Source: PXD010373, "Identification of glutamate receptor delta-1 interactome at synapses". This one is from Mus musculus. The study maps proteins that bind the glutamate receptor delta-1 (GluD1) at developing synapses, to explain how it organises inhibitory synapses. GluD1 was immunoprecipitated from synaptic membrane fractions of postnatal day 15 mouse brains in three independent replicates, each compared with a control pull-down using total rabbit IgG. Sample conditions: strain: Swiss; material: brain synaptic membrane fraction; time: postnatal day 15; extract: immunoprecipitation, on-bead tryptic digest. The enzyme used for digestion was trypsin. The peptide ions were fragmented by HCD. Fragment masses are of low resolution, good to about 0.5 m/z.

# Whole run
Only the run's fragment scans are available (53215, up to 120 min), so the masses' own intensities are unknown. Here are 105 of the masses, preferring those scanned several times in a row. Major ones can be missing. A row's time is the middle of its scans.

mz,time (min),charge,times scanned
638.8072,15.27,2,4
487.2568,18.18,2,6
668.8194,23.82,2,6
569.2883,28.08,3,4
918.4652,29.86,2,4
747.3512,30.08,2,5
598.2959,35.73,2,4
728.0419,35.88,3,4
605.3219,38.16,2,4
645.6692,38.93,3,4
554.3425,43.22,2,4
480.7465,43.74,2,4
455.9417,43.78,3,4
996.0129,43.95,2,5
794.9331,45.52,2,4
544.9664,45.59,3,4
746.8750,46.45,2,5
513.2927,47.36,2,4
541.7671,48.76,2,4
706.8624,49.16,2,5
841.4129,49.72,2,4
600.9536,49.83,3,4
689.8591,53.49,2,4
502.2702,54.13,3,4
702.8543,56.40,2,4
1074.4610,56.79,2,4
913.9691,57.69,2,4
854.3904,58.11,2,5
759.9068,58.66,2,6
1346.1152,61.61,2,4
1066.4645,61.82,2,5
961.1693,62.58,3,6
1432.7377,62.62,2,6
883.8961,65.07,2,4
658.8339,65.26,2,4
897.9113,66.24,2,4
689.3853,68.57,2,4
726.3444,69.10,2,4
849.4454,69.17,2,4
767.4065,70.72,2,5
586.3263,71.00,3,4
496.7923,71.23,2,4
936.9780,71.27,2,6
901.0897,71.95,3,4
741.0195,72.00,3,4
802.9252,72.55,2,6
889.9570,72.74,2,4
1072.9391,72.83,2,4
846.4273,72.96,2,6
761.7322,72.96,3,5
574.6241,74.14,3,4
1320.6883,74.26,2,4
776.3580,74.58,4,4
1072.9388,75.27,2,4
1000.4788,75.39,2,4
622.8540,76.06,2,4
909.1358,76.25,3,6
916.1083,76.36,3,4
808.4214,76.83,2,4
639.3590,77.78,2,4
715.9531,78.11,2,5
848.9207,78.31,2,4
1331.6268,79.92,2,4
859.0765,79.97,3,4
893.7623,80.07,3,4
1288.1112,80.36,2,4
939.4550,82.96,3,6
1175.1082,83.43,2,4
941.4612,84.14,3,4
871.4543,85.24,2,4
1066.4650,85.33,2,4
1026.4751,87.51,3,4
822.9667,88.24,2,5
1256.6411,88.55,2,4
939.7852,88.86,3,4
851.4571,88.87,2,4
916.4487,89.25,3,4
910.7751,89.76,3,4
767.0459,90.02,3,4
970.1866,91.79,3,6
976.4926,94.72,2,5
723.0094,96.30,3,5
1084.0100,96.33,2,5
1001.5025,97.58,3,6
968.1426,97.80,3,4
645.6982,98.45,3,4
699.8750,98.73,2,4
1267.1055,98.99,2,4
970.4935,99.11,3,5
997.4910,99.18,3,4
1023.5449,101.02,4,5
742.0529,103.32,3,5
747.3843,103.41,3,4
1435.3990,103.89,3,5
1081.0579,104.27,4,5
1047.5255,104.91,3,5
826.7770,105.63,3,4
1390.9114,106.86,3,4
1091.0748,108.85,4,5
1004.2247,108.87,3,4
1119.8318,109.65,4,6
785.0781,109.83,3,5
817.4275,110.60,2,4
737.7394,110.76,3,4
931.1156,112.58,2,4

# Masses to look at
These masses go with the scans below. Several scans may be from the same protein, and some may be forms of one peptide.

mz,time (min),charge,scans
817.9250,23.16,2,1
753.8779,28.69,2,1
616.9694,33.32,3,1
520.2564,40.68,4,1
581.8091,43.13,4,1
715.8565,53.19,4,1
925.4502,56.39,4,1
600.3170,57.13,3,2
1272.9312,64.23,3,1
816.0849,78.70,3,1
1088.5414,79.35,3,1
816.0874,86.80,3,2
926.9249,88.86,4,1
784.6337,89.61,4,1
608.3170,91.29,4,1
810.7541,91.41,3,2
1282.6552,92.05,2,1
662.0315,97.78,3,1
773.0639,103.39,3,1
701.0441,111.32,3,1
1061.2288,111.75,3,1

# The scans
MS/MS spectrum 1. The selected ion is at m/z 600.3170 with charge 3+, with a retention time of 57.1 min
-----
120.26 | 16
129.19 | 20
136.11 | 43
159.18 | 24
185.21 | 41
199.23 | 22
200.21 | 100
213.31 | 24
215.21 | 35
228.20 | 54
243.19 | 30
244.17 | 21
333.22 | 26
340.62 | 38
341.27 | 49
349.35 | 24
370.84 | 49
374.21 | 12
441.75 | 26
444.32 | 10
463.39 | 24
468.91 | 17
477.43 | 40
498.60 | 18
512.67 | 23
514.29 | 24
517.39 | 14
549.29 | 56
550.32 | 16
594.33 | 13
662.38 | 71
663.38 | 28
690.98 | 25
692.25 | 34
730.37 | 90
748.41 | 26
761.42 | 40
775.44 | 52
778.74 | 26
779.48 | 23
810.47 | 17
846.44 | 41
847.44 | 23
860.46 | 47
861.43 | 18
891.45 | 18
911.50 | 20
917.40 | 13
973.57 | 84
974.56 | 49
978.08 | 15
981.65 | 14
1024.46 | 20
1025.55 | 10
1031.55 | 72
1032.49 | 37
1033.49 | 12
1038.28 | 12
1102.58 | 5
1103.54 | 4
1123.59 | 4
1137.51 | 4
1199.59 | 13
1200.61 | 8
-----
Suggested sequence: LEDKNPAGGAALLSEWK
Probability correct: 0.99
From: Sphingomyelin phosphodiesterase 3 (Smpd3, Q9JJY3)
Peak assignments:
  1031.55 y10
  662.38 y5
  549.29 y4
  775.44 y6
  846.44 y7
  477.43 b10^2
  1032.49 y10 13C
  215.21 a2
  243.19 b2
  663.38 y5 13C
  441.75 b9^2
  333.22 y2
  159.18 Imm-W
  349.35 b6^2
  847.44 y7 13C
  512.67 b11^2
  1024.46 b11
  129.19 y1-H2O
  550.32 y4 13C
  917.40 y8
  1199.59 y12
  594.33 p-H2O^3
  1025.55 b11 13C
  444.32 y3-H2O
  1200.61 y12 13C
  1102.58 y11
  1137.51 b12
  1103.54 y11 13C

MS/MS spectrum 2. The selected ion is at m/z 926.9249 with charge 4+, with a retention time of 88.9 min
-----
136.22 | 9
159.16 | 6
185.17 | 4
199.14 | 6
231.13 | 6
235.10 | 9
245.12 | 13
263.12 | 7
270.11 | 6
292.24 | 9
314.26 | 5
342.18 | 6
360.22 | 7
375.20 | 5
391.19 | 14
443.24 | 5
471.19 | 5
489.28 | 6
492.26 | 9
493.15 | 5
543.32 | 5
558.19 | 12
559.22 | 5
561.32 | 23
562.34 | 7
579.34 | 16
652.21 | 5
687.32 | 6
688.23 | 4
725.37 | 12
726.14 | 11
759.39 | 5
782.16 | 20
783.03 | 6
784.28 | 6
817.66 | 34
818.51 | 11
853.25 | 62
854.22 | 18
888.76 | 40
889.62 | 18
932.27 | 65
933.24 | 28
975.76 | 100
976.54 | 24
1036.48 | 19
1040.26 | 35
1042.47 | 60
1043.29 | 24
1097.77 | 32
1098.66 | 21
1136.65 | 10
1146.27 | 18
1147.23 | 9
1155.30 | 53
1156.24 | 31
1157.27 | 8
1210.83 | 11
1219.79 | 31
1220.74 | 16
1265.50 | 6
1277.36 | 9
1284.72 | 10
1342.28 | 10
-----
Suggested sequence: VYQTSPTDEDEEDDESSAAALFTSELLRQEQAK with an M+2 precursor
Probability correct: 0.95
From: Traf2 and NCK-interacting protein kinase (Tnik, P83510)
Peak assignments:
  975.76 y18^2
  932.27 y17^2
  853.25 y15^2
  1042.47 y28^3
  1155.30 y21^2
  888.76 y16^2
  1040.26 y19^2
  817.66 y14^2
  1097.77 y20^2
  1219.79 y22^2
  561.32 b5-H2O
  782.16 y13^2
  1146.27 y21-H2O^2
  579.34 b5
  391.19 b3
  245.12 b2-H2O
  558.19 y9^2
  725.37 y12^2
  1210.83 y22-H2O^2
  1136.65 b10
  492.26 b4
  235.10 a2
  136.22 Imm-Y
  263.12 b2
  1265.50 b11

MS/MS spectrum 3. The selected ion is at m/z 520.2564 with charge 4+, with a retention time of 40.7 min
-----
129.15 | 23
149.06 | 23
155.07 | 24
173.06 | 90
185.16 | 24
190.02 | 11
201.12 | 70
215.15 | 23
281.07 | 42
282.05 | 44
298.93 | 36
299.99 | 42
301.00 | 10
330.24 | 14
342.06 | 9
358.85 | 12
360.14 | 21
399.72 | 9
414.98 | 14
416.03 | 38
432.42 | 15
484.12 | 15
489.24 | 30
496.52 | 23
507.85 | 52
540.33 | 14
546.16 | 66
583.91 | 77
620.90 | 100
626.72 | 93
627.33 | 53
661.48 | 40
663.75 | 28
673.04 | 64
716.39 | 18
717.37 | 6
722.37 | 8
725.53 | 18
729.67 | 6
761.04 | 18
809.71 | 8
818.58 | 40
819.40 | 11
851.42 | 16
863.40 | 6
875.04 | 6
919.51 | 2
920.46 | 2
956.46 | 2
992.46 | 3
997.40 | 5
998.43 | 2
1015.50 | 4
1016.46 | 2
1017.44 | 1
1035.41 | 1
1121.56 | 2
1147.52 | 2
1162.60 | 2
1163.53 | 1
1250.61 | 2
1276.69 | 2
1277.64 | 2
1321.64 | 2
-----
Suggested sequence: AEEIDAKAEEEFNIEKGR
Probability correct: 0.99
From: V-type proton ATPase subunit E 1 (Atp6v1e1, P50518) (or a close relative)
Peak assignments:
  626.72 y16^3
  173.06 a2
  583.91 y15^3
  201.12 b2
  546.16 y14^3
  673.04 b12-H2O^2
  507.85 y13^3
  818.58 y14^2
  661.48 y11^2
  489.24 y4
  215.15 y2-NH3
  360.14 y3
  716.39 y6
  725.53 y12^2
  761.04 y13^2
  432.42 y7^2
  484.12 y12^3
  414.98 b8^2
  330.24 b3
  358.85 y6^2
  342.06 y3-H2O
  875.04 y15^2
  729.67 b13-H2O^2
  717.37 y6 13C
  863.40 y7
  992.46 y8
  1121.56 y9
  1250.61 y10
  1321.64 y11

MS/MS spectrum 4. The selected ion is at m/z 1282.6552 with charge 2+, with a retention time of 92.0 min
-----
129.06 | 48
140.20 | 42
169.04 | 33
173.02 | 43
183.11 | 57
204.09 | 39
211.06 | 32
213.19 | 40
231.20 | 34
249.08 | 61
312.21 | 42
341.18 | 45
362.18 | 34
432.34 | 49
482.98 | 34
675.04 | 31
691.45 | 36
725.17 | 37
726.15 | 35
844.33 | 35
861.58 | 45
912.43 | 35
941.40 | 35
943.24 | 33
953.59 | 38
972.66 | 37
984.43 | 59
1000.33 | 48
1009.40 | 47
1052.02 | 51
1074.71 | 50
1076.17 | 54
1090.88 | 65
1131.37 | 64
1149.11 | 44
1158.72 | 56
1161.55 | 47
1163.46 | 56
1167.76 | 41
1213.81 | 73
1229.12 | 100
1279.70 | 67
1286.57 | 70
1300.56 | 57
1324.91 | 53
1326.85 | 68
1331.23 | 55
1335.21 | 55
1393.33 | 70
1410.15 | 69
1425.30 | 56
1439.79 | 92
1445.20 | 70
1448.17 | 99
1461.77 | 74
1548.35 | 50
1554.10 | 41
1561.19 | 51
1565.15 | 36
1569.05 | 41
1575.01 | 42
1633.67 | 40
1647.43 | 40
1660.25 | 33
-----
Suggested sequence: unknown

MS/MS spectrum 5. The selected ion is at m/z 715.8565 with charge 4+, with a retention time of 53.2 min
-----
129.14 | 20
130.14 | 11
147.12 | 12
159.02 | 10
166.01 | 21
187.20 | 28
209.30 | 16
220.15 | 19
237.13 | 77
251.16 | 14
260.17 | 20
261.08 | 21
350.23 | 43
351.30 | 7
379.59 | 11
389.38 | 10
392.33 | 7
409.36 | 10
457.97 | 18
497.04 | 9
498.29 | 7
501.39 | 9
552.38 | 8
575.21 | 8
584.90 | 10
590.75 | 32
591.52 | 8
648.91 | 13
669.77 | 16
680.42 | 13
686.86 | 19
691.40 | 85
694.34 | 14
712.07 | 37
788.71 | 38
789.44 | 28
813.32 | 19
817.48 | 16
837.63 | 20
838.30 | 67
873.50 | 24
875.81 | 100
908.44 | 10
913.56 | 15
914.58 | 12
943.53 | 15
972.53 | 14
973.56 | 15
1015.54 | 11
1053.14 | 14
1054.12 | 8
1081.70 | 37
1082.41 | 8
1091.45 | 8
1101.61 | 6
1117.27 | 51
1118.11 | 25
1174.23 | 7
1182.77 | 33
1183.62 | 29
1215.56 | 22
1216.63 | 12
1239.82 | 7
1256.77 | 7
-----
Suggested sequence: VHLFMAGGYDDRIPENVEHYKELK
Probability correct: 0.99
From: Alpha-1,3/1,6-mannosyltransferase ALG2 (Alg2, Q9DBE8)
Peak assignments:
  875.81 y22^3
  237.13 b2
  1117.27 y19^2
  350.23 b3
  788.71 y20^3
  1081.70 y18^2
  1182.77 y20^2
  590.75 y14^3
  129.14 y1-H2O
  260.17 y2
  813.32 b8
  817.48 y6
  1053.14 y17^2
  680.42 y5
  147.12 y1
  1015.54 y16-H2O^2
  389.38 y3
  409.36 y6^2
  908.44 b16^2
  1091.45 b10
  552.38 y13^3
  351.30 b3 13C

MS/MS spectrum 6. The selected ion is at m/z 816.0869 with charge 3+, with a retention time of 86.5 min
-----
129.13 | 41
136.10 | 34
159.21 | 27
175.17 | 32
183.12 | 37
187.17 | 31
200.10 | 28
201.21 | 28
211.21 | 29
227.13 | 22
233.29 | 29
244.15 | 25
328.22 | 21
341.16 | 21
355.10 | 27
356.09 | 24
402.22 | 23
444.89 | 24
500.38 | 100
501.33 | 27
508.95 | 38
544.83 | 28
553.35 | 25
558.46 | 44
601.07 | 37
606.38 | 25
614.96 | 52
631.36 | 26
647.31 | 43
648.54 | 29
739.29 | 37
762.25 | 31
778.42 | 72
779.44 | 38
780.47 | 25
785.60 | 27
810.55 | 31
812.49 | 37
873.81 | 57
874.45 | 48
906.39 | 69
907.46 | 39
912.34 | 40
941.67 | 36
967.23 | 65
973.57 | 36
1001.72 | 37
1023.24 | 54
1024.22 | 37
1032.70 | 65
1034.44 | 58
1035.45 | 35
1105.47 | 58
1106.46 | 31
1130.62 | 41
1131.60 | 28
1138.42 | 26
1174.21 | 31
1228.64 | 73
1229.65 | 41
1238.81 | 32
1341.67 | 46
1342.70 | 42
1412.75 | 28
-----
Suggested sequence: VSNTLESRLDLIAQQMM(+15.99)PEVR
Probability correct: 0.55
Alternative assignments: VSNTLESRLDLIAQQM(+15.99)MPEVR (prob. 0.45)
From: V-type proton ATPase subunit E 1 (Atp6v1e1, P50518)
Peak assignments for the first candidate:
  500.38 y4
  1228.64 b11
  778.42 y6
  906.39 y7
  1034.44 y8
  1105.47 y9
  1023.24 y17^2
  614.96 b11^2
  1341.67 b12
  558.46 b10^2
  647.31 y5
  1342.70 b12 13C
  1229.65 b11 13C
  1130.62 y19^2
  907.46 y7 13C
  779.44 y6 13C
  1035.45 y8 13C
  175.17 y1
  187.17 b2
  1174.21 y20^2
  1106.46 y9 13C
  1412.75 b13
  159.21 a2
  501.33 y4 13C
  553.35 y9^2
  402.22 b4

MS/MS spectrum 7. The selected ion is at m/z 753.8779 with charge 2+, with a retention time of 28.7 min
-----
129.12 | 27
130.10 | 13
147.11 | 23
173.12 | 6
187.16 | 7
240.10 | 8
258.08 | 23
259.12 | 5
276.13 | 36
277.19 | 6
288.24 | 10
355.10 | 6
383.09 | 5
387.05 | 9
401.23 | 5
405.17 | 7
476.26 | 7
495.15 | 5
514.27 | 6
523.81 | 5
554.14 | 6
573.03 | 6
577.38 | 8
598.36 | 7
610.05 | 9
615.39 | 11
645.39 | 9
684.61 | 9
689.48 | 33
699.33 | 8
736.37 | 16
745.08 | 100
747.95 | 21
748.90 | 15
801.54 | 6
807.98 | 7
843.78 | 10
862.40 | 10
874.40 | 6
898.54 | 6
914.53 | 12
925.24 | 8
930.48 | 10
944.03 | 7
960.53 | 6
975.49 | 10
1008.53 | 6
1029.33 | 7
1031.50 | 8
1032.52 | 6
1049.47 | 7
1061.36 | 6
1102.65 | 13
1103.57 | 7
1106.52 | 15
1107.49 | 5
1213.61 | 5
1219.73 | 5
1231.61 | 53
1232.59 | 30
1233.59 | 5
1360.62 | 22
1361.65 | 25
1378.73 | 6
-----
Suggested sequence: EGTLMIRETAEEK
Probability correct: 0.99
From: Traf2 and NCK-interacting protein kinase (Tnik, P83510)
Peak assignments:
  745.08 p-H2O^2
  1231.61 b11
  276.13 y2
  689.48 y12^2
  1232.59 b11 13C
  129.12 y1-H2O
  147.11 y1
  258.08 y2-H2O
  1360.62 b12
  1106.52 y9
  1102.65 b10
  288.24 b3
  975.49 y8
  862.40 y7
  930.48 b8
  645.39 b6
  1031.50 b9
  577.38 y5
  187.16 b2
  476.26 y4
  1103.57 b10 13C
  405.17 y3
  514.27 b5-H2O
  1032.52 b9 13C
  801.54 b7
  1107.49 y9 13C
  383.09 b4-H2O
  401.23 b4
  1213.61 b11-H2O
  1219.73 y10

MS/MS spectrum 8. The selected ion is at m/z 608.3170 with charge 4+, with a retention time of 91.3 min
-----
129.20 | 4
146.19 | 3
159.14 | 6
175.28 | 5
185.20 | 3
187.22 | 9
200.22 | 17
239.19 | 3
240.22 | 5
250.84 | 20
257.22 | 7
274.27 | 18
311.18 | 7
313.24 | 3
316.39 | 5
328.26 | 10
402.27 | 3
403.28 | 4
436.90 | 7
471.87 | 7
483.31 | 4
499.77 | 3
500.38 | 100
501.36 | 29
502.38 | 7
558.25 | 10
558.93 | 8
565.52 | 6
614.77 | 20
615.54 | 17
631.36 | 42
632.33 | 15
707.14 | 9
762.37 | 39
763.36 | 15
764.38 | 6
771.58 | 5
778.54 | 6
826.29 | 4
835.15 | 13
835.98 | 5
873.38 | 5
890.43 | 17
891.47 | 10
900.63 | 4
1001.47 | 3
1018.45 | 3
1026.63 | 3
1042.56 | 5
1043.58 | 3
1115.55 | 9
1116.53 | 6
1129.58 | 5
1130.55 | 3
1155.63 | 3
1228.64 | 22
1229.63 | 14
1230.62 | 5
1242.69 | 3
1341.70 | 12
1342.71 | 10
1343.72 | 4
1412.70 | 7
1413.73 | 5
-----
Suggested sequence: VSNTLESRLDLIAQQMMPEVR
Probability correct: 0.99
From: V-type proton ATPase subunit E 1 (Atp6v1e1, P50518)
Peak assignments:
  500.38 y4
  631.36 y5
  762.37 y6
  501.36 y4 13C
  1228.64 b11
  250.84 y4^2
  614.77 b11^2
  274.27 y2
  890.43 y7
  763.36 y6 13C
  632.33 y5 13C
  1229.63 b11 13C
  835.15 b15^2
  1341.70 b12
  891.47 y7 13C
  558.25 b10^2
  1342.71 b12 13C
  707.14 b13^2
  187.22 b2
  1115.55 b10
  257.22 y2-NH3
  1116.53 b10 13C
  159.14 a2
  873.38 y7-NH3
  316.39 y5^2
  483.31 y4-NH3
  900.63 b16^2
  403.28 y3
  1001.47 y8-NH3
  402.27 b4
  1018.45 y8

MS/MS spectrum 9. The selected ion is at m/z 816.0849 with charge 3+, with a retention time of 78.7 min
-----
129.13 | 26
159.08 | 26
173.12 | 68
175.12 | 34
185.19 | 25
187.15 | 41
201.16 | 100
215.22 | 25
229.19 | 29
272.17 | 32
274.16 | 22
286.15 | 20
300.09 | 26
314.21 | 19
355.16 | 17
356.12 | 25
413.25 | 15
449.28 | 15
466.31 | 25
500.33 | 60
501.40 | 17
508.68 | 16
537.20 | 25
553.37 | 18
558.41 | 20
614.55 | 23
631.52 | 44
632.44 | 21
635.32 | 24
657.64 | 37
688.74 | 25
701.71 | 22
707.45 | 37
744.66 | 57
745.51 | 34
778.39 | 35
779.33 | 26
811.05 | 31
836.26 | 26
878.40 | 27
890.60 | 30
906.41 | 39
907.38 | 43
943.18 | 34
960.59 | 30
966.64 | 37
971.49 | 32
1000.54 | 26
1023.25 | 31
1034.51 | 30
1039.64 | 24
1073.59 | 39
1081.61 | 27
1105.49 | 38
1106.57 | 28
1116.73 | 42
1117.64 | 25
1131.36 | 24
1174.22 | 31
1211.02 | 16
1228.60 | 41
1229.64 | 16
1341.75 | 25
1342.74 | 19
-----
Against scan 8, the neutral mass is about 15.99 Da heavier. Recurring here: that scan's b2, b10^2, b11, b12, y2, y4 and y5. Moved by the same mass: scan 8's y6 to 778.39, y7 to 906.41, y8 to 1034.51.
Suggested sequence: VSNTLESRLDLIAQQM(+15.99)MPEVR
Probability correct: 0.80
Alternative assignments: VSNTLESRLDLIAQQMM(+15.99)PEVR (prob. 0.15)
From: V-type proton ATPase subunit E 1 (Atp6v1e1, P50518)
Peak assignments for the first candidate:
  500.33 y4
  631.52 y5
  187.15 b2
  1228.60 b11
  906.41 y7
  1073.59 y18^2
  1105.49 y9
  966.64 y16^2
  778.39 y6
  175.12 y1
  1023.25 y17^2
  1174.22 y20^2
  1034.51 y8
  1106.57 y9 13C
  159.08 a2
  1000.54 b9
  1341.75 b12
  274.16 y2
  632.44 y5 13C
  558.41 b10^2
  1342.74 b12 13C
  553.37 y9^2
  501.40 y4 13C
  1229.64 b11 13C

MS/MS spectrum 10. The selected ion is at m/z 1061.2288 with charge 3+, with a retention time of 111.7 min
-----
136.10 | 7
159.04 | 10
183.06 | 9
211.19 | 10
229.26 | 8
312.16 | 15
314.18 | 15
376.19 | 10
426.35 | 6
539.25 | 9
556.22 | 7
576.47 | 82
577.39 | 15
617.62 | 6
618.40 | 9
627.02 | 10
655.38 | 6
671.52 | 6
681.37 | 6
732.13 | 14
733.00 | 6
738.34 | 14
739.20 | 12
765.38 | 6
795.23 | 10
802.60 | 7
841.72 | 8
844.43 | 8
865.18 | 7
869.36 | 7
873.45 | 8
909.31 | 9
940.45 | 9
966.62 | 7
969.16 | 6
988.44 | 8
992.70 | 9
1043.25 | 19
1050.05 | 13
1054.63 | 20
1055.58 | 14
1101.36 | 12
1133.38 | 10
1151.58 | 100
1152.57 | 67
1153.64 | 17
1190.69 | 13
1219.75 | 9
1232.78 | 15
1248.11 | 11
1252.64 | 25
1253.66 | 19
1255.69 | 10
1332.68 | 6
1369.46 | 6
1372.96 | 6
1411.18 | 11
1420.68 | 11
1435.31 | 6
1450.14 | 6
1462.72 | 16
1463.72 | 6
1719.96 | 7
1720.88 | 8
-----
Suggested sequence: SLLLEVIELHANSWNPLTPPITQYYNR
Probability correct: 0.90
From: CBP80/20-dependent translation initiation factor (Ctif, Q6PEE2)
Peak assignments:
  1151.58 y9
  576.47 y9^2
  1152.57 y9 13C
  1252.64 y10
  1054.63 y8
  1253.66 y10 13C
  1462.72 y12
  314.18 b3
  1055.58 y8 13C
  732.13 y12^2
  1190.69 a11
  627.02 y10^2
  159.04 Imm-W
  940.45 y7-NH3
  909.31 b16^2
  183.06 b2-H2O
  1720.88 b15 13C
  844.43 y6
  556.22 b5
  136.10 Imm-Y
  1719.96 b15
  1332.68 b12
  1463.72 y12 13C
  655.38 b6

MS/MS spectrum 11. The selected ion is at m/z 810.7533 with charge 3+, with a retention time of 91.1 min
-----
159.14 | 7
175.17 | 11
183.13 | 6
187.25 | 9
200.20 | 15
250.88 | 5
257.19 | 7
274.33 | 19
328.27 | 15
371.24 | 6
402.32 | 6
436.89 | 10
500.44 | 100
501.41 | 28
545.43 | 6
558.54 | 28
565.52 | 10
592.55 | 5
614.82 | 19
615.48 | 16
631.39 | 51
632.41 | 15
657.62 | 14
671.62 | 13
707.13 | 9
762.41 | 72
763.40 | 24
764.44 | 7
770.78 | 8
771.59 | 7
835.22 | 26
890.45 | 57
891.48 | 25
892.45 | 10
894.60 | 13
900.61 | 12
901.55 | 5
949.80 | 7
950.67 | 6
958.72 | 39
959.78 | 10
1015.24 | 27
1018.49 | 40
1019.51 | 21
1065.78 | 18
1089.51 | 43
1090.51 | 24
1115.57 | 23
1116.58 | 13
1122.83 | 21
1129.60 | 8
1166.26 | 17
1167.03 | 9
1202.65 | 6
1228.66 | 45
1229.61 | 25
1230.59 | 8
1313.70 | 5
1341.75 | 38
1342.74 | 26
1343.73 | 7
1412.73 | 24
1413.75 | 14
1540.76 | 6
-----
The same neutral mass as scan 8, in a different charge state and at about the same time. The peaks in common include scan 8's b16^2, y2, y4, y4^2, y5, y6, y7 and y8.
Suggested sequence: VSNTLESRLDLIAQQMMPEVR
Probability correct: 0.99
From: V-type proton ATPase subunit E 1 (Atp6v1e1, P50518)
Peak assignments:
  500.44 y4
  762.41 y6
  890.45 y7
  631.39 y5
  1228.66 b11
  1089.51 y9
  1018.49 y8
  958.72 y16^2
  1341.75 b12
  558.54 b10^2
  501.41 y4 13C
  1015.24 y17^2
  1342.74 b12 13C
  835.22 b15^2
  1229.61 b11 13C
  891.48 y7 13C
  1090.51 y9 13C
  763.40 y6 13C
  1412.73 b13 or y12-H2O
  1115.57 b10
  1122.83 y19^2
  1019.51 y8 13C
  614.82 b11^2
  274.33 y2
  1065.78 y18^2
  1166.26 y20^2
  632.41 y5 13C
  671.62 b12^2
  1116.58 b10 13C
  900.61 b16^2
  175.17 y1
  187.25 b2
  707.13 b13^2
  770.78 b14^2
  257.19 y2-NH3
  159.14 a2
  1540.76 b14
  402.32 b4
  545.43 y9^2
  1202.65 y10
  250.88 y4^2

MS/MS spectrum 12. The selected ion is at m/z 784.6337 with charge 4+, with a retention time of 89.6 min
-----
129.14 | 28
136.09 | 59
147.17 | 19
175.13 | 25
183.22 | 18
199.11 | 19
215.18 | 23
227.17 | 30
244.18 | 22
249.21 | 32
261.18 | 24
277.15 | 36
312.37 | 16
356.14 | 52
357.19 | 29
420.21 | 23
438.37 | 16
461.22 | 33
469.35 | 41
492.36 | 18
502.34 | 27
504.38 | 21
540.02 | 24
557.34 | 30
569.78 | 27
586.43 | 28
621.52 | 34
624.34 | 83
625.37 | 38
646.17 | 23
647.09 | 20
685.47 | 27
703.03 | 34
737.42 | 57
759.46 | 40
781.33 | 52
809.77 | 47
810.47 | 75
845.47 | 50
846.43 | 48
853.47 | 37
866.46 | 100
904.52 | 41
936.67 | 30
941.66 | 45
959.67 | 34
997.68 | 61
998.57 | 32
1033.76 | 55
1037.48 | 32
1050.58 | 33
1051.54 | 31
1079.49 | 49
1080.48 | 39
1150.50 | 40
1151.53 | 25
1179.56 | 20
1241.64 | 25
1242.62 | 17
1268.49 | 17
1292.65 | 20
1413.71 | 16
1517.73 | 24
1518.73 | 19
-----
Suggested sequence: KDVDVQIDQEAYLPEEIAGGVEIYNGDR
Probability correct: 0.99
From: V-type proton ATPase subunit E 1 (Atp6v1e1, P50518)
Peak assignments:
  866.46 y7
  624.34 y5
  136.09 Imm-Y
  737.42 y6
  1079.49 y10
  809.77 y15^2
  759.46 b13^2
  1150.50 y11
  1080.48 y10 13C
  625.37 y5 13C
  703.03 b12^2
  621.52 b11^2
  461.22 y4
  557.34 b5
  227.17 b2-NH3
  685.47 b6
  1151.53 y11 13C
  1241.64 b11
  175.13 y1
  1517.73 b13
  244.18 b2
  1518.73 b13 13C
  1242.62 b11 13C

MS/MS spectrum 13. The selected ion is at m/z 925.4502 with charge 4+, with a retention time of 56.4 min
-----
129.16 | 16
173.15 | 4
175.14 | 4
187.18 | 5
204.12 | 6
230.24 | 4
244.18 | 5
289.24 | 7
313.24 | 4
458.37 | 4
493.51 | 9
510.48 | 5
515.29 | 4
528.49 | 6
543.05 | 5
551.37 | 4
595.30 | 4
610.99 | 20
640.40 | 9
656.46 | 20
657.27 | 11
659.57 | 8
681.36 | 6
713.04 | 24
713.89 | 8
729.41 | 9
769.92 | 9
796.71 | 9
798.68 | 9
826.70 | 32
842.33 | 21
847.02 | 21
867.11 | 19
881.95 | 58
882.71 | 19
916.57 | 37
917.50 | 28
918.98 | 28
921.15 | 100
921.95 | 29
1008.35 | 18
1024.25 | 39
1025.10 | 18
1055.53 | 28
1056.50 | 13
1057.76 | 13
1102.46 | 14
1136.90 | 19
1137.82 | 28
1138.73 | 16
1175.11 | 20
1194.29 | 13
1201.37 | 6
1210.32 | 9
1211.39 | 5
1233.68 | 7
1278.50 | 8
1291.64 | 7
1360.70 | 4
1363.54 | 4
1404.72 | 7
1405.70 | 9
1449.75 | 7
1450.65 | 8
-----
Suggested sequence: RSGHSDSN(+0.98)GFAGHINLPDLVQQSHSPAGTPTEGLGR with an M+1 precursor
Probability correct: 0.90
From: Traf2 and NCK-interacting protein kinase (Tnik, P83510)
Peak assignments:
  881.95 b25^3
  1024.25 y20^2
  826.70 b16^2
  1055.53 y11
  1137.82 y22^2
  713.04 b14^2
  842.33 b8
  656.46 b13^2
  129.16 a1
  1102.46 b21^2
  1056.50 y11 13C
  1194.29 y23^2
  640.40 b6 or y13^2
  1210.32 b23^2
  729.41 y7
  796.71 y23^3
  769.92 b15^2
  1278.50 b24^2
  1291.64 y25^2
  528.49 y11^2
  244.18 b2
  175.14 y1
  173.15 y3^2

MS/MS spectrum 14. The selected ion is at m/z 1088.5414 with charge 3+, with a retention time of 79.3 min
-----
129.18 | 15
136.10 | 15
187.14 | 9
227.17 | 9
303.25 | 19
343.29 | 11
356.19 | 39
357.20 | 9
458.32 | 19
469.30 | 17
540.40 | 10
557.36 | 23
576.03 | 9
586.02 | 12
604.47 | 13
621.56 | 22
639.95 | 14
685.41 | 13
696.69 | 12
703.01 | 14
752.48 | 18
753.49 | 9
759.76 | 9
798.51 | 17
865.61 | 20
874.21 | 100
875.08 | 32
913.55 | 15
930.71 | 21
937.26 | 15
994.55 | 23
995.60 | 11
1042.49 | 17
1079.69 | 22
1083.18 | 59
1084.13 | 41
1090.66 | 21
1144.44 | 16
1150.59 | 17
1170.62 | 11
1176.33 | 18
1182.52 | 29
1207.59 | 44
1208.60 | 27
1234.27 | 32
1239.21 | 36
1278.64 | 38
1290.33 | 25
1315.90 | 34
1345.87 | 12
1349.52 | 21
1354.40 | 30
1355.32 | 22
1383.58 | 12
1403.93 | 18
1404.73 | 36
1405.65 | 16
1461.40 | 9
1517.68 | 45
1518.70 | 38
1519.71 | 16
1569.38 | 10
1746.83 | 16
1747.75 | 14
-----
Relative to scan 12, the neutral mass is about 128.10 Da heavier. The peaks in common include scan 12's b5, b6, b11^2, b12^2 and b13. Shifted by that mass: that scan's y1 to 303.25 (y2 here), y5 to 752.48 (y6 here), y7 to 994.55 (y8 here), y10 to 1207.59 (y11 here), y11 to 1278.64 (y12 here).
Suggested sequence: KDVDVQIDQEAYLPEEIAGGVEIYNGDRK
Probability correct: 0.99
From: V-type proton ATPase subunit E 1 (Atp6v1e1, P50518)
Peak assignments:
  874.21 y16^2
  1517.68 b13
  1207.59 y11
  1278.64 y12
  1518.70 b13 13C
  1404.73 b12
  1354.40 y24^2
  1208.60 y11 13C
  1290.33 y23^2
  994.55 y8
  557.36 b5
  621.56 b11^2
  930.71 y17^2
  865.61 y7 or y16-NH3^2
  458.32 b4
  303.25 y2
  1403.93 y25^2
  1176.33 y21^2
  752.48 y6
  798.51 b7
  1150.59 y10
  1405.65 b12 13C
  1746.83 y16
  913.55 b8
  937.26 b16^2
  129.18 y1-H2O
  136.10 Imm-Y
  703.01 b12^2
  639.95 y12^2
  1747.75 y16 13C
  685.41 b6
  604.47 y11^2
  586.02 b10^2
  696.69 y13^2
  343.29 b3 or b6^2
  1170.62 b10
  995.60 y8 13C
  576.03 y10^2
  1461.40 y26^2
  753.49 y6 13C
  227.17 b2-NH3

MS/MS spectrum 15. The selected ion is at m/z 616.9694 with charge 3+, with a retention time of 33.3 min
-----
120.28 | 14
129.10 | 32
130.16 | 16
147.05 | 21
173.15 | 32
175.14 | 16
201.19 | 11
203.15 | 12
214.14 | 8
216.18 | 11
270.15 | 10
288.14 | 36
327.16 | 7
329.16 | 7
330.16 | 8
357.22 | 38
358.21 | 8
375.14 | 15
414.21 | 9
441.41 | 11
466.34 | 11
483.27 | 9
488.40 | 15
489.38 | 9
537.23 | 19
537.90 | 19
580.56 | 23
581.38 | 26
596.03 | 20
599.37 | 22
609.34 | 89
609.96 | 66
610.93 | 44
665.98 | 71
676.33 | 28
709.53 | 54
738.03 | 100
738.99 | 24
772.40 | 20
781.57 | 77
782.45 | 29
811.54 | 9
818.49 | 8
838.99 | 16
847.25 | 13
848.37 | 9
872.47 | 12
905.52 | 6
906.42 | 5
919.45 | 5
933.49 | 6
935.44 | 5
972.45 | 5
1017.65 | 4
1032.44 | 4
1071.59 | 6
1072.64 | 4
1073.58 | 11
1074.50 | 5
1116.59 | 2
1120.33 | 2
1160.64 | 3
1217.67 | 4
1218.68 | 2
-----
Suggested sequence: DGDSGSLGSPSASRESLVK
Probability correct: 0.99
From: Sphingomyelin phosphodiesterase 3 (Smpd3, Q9JJY3)
Peak assignments:
  738.03 y15^2
  609.34 y12^2
  781.57 y16^2
  665.98 y13^2
  709.53 y14^2
  357.22 b4-H2O
  288.14 b3
  129.10 y1-H2O
  173.15 b2
  147.05 y1
  537.23 y10^2
  838.99 y17^2
  375.14 b4
  872.47 y8-NH3
  1073.58 y10
  270.15 b3-H2O
  414.21 b5-H2O
  818.49 y7
  358.21 b4-H2O 13C
  1074.50 y10 13C
  1217.67 y12
  1160.64 y11
  1218.68 y12 13C

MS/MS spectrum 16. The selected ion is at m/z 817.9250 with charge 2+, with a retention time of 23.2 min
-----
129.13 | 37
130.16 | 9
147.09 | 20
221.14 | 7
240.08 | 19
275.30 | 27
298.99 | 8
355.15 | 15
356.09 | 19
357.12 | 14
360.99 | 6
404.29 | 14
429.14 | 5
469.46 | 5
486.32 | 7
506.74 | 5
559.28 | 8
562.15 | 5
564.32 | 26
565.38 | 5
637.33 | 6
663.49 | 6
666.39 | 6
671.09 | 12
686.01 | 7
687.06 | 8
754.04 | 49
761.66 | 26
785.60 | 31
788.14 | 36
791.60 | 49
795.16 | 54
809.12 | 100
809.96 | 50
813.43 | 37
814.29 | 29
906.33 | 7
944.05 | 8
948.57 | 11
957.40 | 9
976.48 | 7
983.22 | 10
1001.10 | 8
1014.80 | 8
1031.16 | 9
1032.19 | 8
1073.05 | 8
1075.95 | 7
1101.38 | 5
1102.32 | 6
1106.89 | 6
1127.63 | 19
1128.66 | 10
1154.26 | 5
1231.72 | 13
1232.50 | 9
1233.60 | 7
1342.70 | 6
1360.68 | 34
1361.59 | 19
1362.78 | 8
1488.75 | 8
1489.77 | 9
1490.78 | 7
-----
Against scan 7, this peptide measures about 128.09 Da heavier. Recurring here: that scan's b11, b12 and y1. Shifted by that mass: that scan's y2 to 404.29 (y3 here).
Suggested sequence: EGTLMIRETAEEKK
Probability correct: 0.90
From: Traf2 and NCK-interacting protein kinase (Tnik, P83510)
Peak assignments:
  809.12 p-H2O^2
  129.13 y1-H2O
  1360.68 b12
  275.30 y2
  147.09 y1
  1361.59 b12 13C
  404.29 y3
  1231.72 b11
  1489.77 b13 13C
  1488.75 b13
  1342.70 b12-H2O

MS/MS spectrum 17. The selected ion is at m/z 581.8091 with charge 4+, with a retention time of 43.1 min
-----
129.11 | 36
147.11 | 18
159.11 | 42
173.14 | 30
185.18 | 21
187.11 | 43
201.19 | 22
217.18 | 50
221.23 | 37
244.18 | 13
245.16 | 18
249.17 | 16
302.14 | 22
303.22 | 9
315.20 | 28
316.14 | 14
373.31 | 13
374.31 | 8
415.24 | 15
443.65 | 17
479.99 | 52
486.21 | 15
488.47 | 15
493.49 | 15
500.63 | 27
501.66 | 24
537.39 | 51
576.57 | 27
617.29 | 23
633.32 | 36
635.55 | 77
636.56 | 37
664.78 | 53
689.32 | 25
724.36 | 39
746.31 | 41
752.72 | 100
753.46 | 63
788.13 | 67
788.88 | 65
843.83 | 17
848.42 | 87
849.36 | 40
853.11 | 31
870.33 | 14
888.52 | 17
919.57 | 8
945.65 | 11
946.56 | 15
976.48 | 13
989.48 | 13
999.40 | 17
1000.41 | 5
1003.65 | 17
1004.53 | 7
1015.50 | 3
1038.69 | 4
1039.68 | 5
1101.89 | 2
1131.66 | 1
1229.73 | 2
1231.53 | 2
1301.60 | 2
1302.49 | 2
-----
Suggested sequence: TAAENDFVVLKKDVDAAYLNK
Probability correct: 0.99
Peak assignments:
  848.42 b8
  537.39 y4
  849.36 b8 13C
  129.11 y1-H2O
  633.32 y11^2
  173.14 b2
  689.32 y12^2
  147.11 y1
  976.48 y17^2 or b18^2
  373.31 b4

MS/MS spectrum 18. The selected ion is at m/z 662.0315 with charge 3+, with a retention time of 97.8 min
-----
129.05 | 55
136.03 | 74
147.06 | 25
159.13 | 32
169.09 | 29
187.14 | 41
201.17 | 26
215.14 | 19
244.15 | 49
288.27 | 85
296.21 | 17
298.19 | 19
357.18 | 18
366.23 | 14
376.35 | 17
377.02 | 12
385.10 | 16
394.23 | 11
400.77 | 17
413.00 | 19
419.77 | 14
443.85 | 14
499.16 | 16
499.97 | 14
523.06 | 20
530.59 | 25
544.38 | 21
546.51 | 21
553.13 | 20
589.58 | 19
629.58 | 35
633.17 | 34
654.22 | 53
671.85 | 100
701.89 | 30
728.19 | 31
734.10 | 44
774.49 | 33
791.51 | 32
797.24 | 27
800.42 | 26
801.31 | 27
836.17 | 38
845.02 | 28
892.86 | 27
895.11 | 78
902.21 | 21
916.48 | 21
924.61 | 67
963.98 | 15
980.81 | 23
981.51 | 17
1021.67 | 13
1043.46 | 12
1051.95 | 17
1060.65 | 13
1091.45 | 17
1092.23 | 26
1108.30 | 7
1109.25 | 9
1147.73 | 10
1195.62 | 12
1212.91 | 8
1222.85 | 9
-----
Suggested sequence: no confident match

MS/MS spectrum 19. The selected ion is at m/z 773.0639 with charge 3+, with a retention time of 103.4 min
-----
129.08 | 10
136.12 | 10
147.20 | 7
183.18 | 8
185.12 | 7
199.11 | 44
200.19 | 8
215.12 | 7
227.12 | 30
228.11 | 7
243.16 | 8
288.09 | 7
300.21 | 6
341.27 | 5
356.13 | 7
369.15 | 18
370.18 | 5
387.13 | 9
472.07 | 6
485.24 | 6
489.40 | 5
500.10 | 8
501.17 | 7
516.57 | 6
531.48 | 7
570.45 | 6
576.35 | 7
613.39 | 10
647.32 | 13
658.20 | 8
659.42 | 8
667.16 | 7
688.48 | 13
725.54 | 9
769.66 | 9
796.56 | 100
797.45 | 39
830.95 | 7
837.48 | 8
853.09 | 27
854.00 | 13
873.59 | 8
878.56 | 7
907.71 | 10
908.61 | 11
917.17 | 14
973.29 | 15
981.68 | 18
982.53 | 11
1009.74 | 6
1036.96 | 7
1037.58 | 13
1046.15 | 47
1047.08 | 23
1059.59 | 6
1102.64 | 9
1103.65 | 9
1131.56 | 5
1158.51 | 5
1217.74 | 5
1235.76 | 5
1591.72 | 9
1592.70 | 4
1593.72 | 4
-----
Suggested sequence: LLEEQLPEMMTELLASARDK
Probability correct: 0.99
From: CBP80/20-dependent translation initiation factor (Ctif, Q6PEE2)
Peak assignments:
  796.56 y14^2
  1046.15 y18^2
  199.11 a2
  227.12 b2
  853.09 y15^2
  981.68 y17^2
  917.17 y16^2
  647.32 y6
  613.39 b5
  129.08 y1-H2O
  1102.64 y19^2
  1591.72 y14
  243.16 b4^2
  873.59 y8
  658.20 b11^2
  576.35 y5
  1036.96 y18-H2O^2
  147.20 y1
  356.13 b3
  531.48 y14^3
  485.24 b4
  489.40 y4
  1592.70 y14 13C

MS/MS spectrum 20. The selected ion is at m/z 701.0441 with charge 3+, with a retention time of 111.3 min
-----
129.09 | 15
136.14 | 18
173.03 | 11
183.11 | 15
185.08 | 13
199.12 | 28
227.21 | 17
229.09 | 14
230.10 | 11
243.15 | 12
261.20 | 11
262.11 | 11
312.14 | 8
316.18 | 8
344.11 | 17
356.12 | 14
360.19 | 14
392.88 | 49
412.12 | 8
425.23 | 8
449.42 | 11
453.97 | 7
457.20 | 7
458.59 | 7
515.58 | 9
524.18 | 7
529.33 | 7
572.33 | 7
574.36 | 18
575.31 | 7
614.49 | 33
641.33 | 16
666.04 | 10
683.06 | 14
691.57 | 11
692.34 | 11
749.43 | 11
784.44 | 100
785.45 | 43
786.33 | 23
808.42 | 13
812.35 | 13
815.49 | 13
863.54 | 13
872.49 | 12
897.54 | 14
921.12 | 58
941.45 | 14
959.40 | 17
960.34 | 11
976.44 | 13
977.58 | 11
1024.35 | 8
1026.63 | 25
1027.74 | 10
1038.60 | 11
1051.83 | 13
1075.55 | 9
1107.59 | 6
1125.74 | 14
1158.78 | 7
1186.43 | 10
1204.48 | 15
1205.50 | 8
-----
Suggested sequence: DGGNPSLSTFVELPITIVNK
Probability correct: 0.99
From: Protocadherin Fat 3 (Fat3, Q8BNA6)
Peak assignments:
  784.44 y7
  921.12 b18^2
  392.88 y7^2
  785.45 y7 13C
  1026.63 y9
  574.36 y5
  344.11 b4
  959.40 b10-NH3
  641.33 b7
  1204.48 b12
  129.09 y1-H2O
  360.19 y3
  897.54 y8
  1125.74 y10
  812.35 b9-NH3
  976.44 b10
  243.15 y2-H2O
  261.20 y2
  449.42 y8^2
  173.03 b2
  960.34 b10-NH3 13C
  1027.74 y9 13C
  1075.55 b11
  1205.50 b12 13C
  316.18 a4
  575.31 y5 13C
  529.33 b11-H2O^2
  1107.59 y10-H2O

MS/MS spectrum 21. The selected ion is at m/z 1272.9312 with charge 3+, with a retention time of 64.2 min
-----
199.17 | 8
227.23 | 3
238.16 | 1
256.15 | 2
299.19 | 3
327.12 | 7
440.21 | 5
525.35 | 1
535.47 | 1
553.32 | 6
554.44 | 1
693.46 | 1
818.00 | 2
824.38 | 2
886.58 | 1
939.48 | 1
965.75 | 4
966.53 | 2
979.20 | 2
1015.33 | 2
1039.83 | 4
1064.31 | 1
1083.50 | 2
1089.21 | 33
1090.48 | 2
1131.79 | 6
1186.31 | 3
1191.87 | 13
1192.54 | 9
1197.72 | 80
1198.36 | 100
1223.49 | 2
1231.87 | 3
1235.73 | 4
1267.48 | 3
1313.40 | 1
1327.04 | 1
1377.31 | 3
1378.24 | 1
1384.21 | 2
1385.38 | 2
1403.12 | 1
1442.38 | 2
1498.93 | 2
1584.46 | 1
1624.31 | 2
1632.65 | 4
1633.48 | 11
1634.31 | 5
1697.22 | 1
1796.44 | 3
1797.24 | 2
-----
Suggested sequence: LIPTGAPGNNEQYNMGMVGTHGLETSHADTFGGSISR
Probability correct: 0.90
From: Traf2 and NCK-interacting protein kinase (Tnik, P83510)
Peak assignments:
  1197.72 y35^3
  1089.21 y31^3
  1191.87 y35-H2O^3 or y35-NH3^3
  1192.54 b12
  199.17 a2
  1131.79 y33^3
  553.32 b6
  965.75 y19^2
  1632.65 y31^2
  1231.87 y24^2
  1377.31 y26^2
  227.23 b2
  824.38 y8
  554.44 b6 13C

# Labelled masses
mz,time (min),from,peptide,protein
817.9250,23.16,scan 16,EGTLMIRETAEEKK,Tnik
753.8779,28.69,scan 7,EGTLMIRETAEEK,Tnik
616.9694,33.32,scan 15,DGDSGSLGSPSASRESLVK,Smpd3
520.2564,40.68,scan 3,AEEIDAKAEEEFNIEKGR,Atp6v1e1 (or a close relative)
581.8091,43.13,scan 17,TAAENDFVVLKKDVDAAYLNK,-
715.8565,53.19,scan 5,VHLFMAGGYDDRIPENVEHYKELK,Alg2
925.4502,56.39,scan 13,RSGHSDSN(+0.98)GFAGHINLPDLVQQSHSPAGTPTEGLGR with an M+1 precursor,Tnik
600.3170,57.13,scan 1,LEDKNPAGGAALLSEWK,Smpd3
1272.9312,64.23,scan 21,LIPTGAPGNNEQYNMGMVGTHGLETSHADTFGGSISR,Tnik
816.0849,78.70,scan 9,VSNTLESRLDLIAQQM(+15.99)MPEVR (site uncertain),Atp6v1e1
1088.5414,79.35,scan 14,KDVDVQIDQEAYLPEEIAGGVEIYNGDRK,Atp6v1e1
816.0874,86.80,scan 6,VSNTLESRLDLIAQQMM(+15.99)PEVR (site uncertain),Atp6v1e1
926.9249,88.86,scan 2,VYQTSPTDEDEEDDESSAAALFTSELLRQEQAK with an M+2 precursor,Tnik
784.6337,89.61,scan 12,KDVDVQIDQEAYLPEEIAGGVEIYNGDR,Atp6v1e1
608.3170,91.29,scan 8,VSNTLESRLDLIAQQMMPEVR,Atp6v1e1
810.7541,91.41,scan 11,VSNTLESRLDLIAQQMMPEVR,Atp6v1e1
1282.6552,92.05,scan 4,not assigned,-
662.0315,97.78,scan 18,not assigned,-
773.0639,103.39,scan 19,LLEEQLPEMMTELLASARDK,Ctif
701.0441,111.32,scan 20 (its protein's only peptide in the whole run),DGGNPSLSTFVELPITIVNK,Fat3 (rests on one peptide)
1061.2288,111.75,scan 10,SLLLEVIELHANSWNPLTPPITQYYNR,Ctif

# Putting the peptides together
- Scans 1 and 15: 2 peptides of Sphingomyelin phosphodiesterase 3 (Smpd3, Q9JJY3). These scans cover residues 100-116 and 284-302 of its 655 residues.
- Scans 2, 7, 13, 16 and 21: 5 peptides of Traf2 and NCK-interacting protein kinase (Tnik, P83510). These scans cover residues 826-912 and 944-976 of its 1323 residues.
- Scans 3, 6, 8, 9, 11, 12 and 14: 4 peptides of V-type proton ATPase subunit E 1 (Atp6v1e1, P50518). These scans cover residues 27-44, 161-189 and 192-212 of its 226 residues. 1 of the peptides could also come from a close relative.
- Scans 10 and 19: 2 peptides of CBP80/20-dependent translation initiation factor (Ctif, Q6PEE2). These scans cover residues 536-555 and 567-593 of its 600 residues.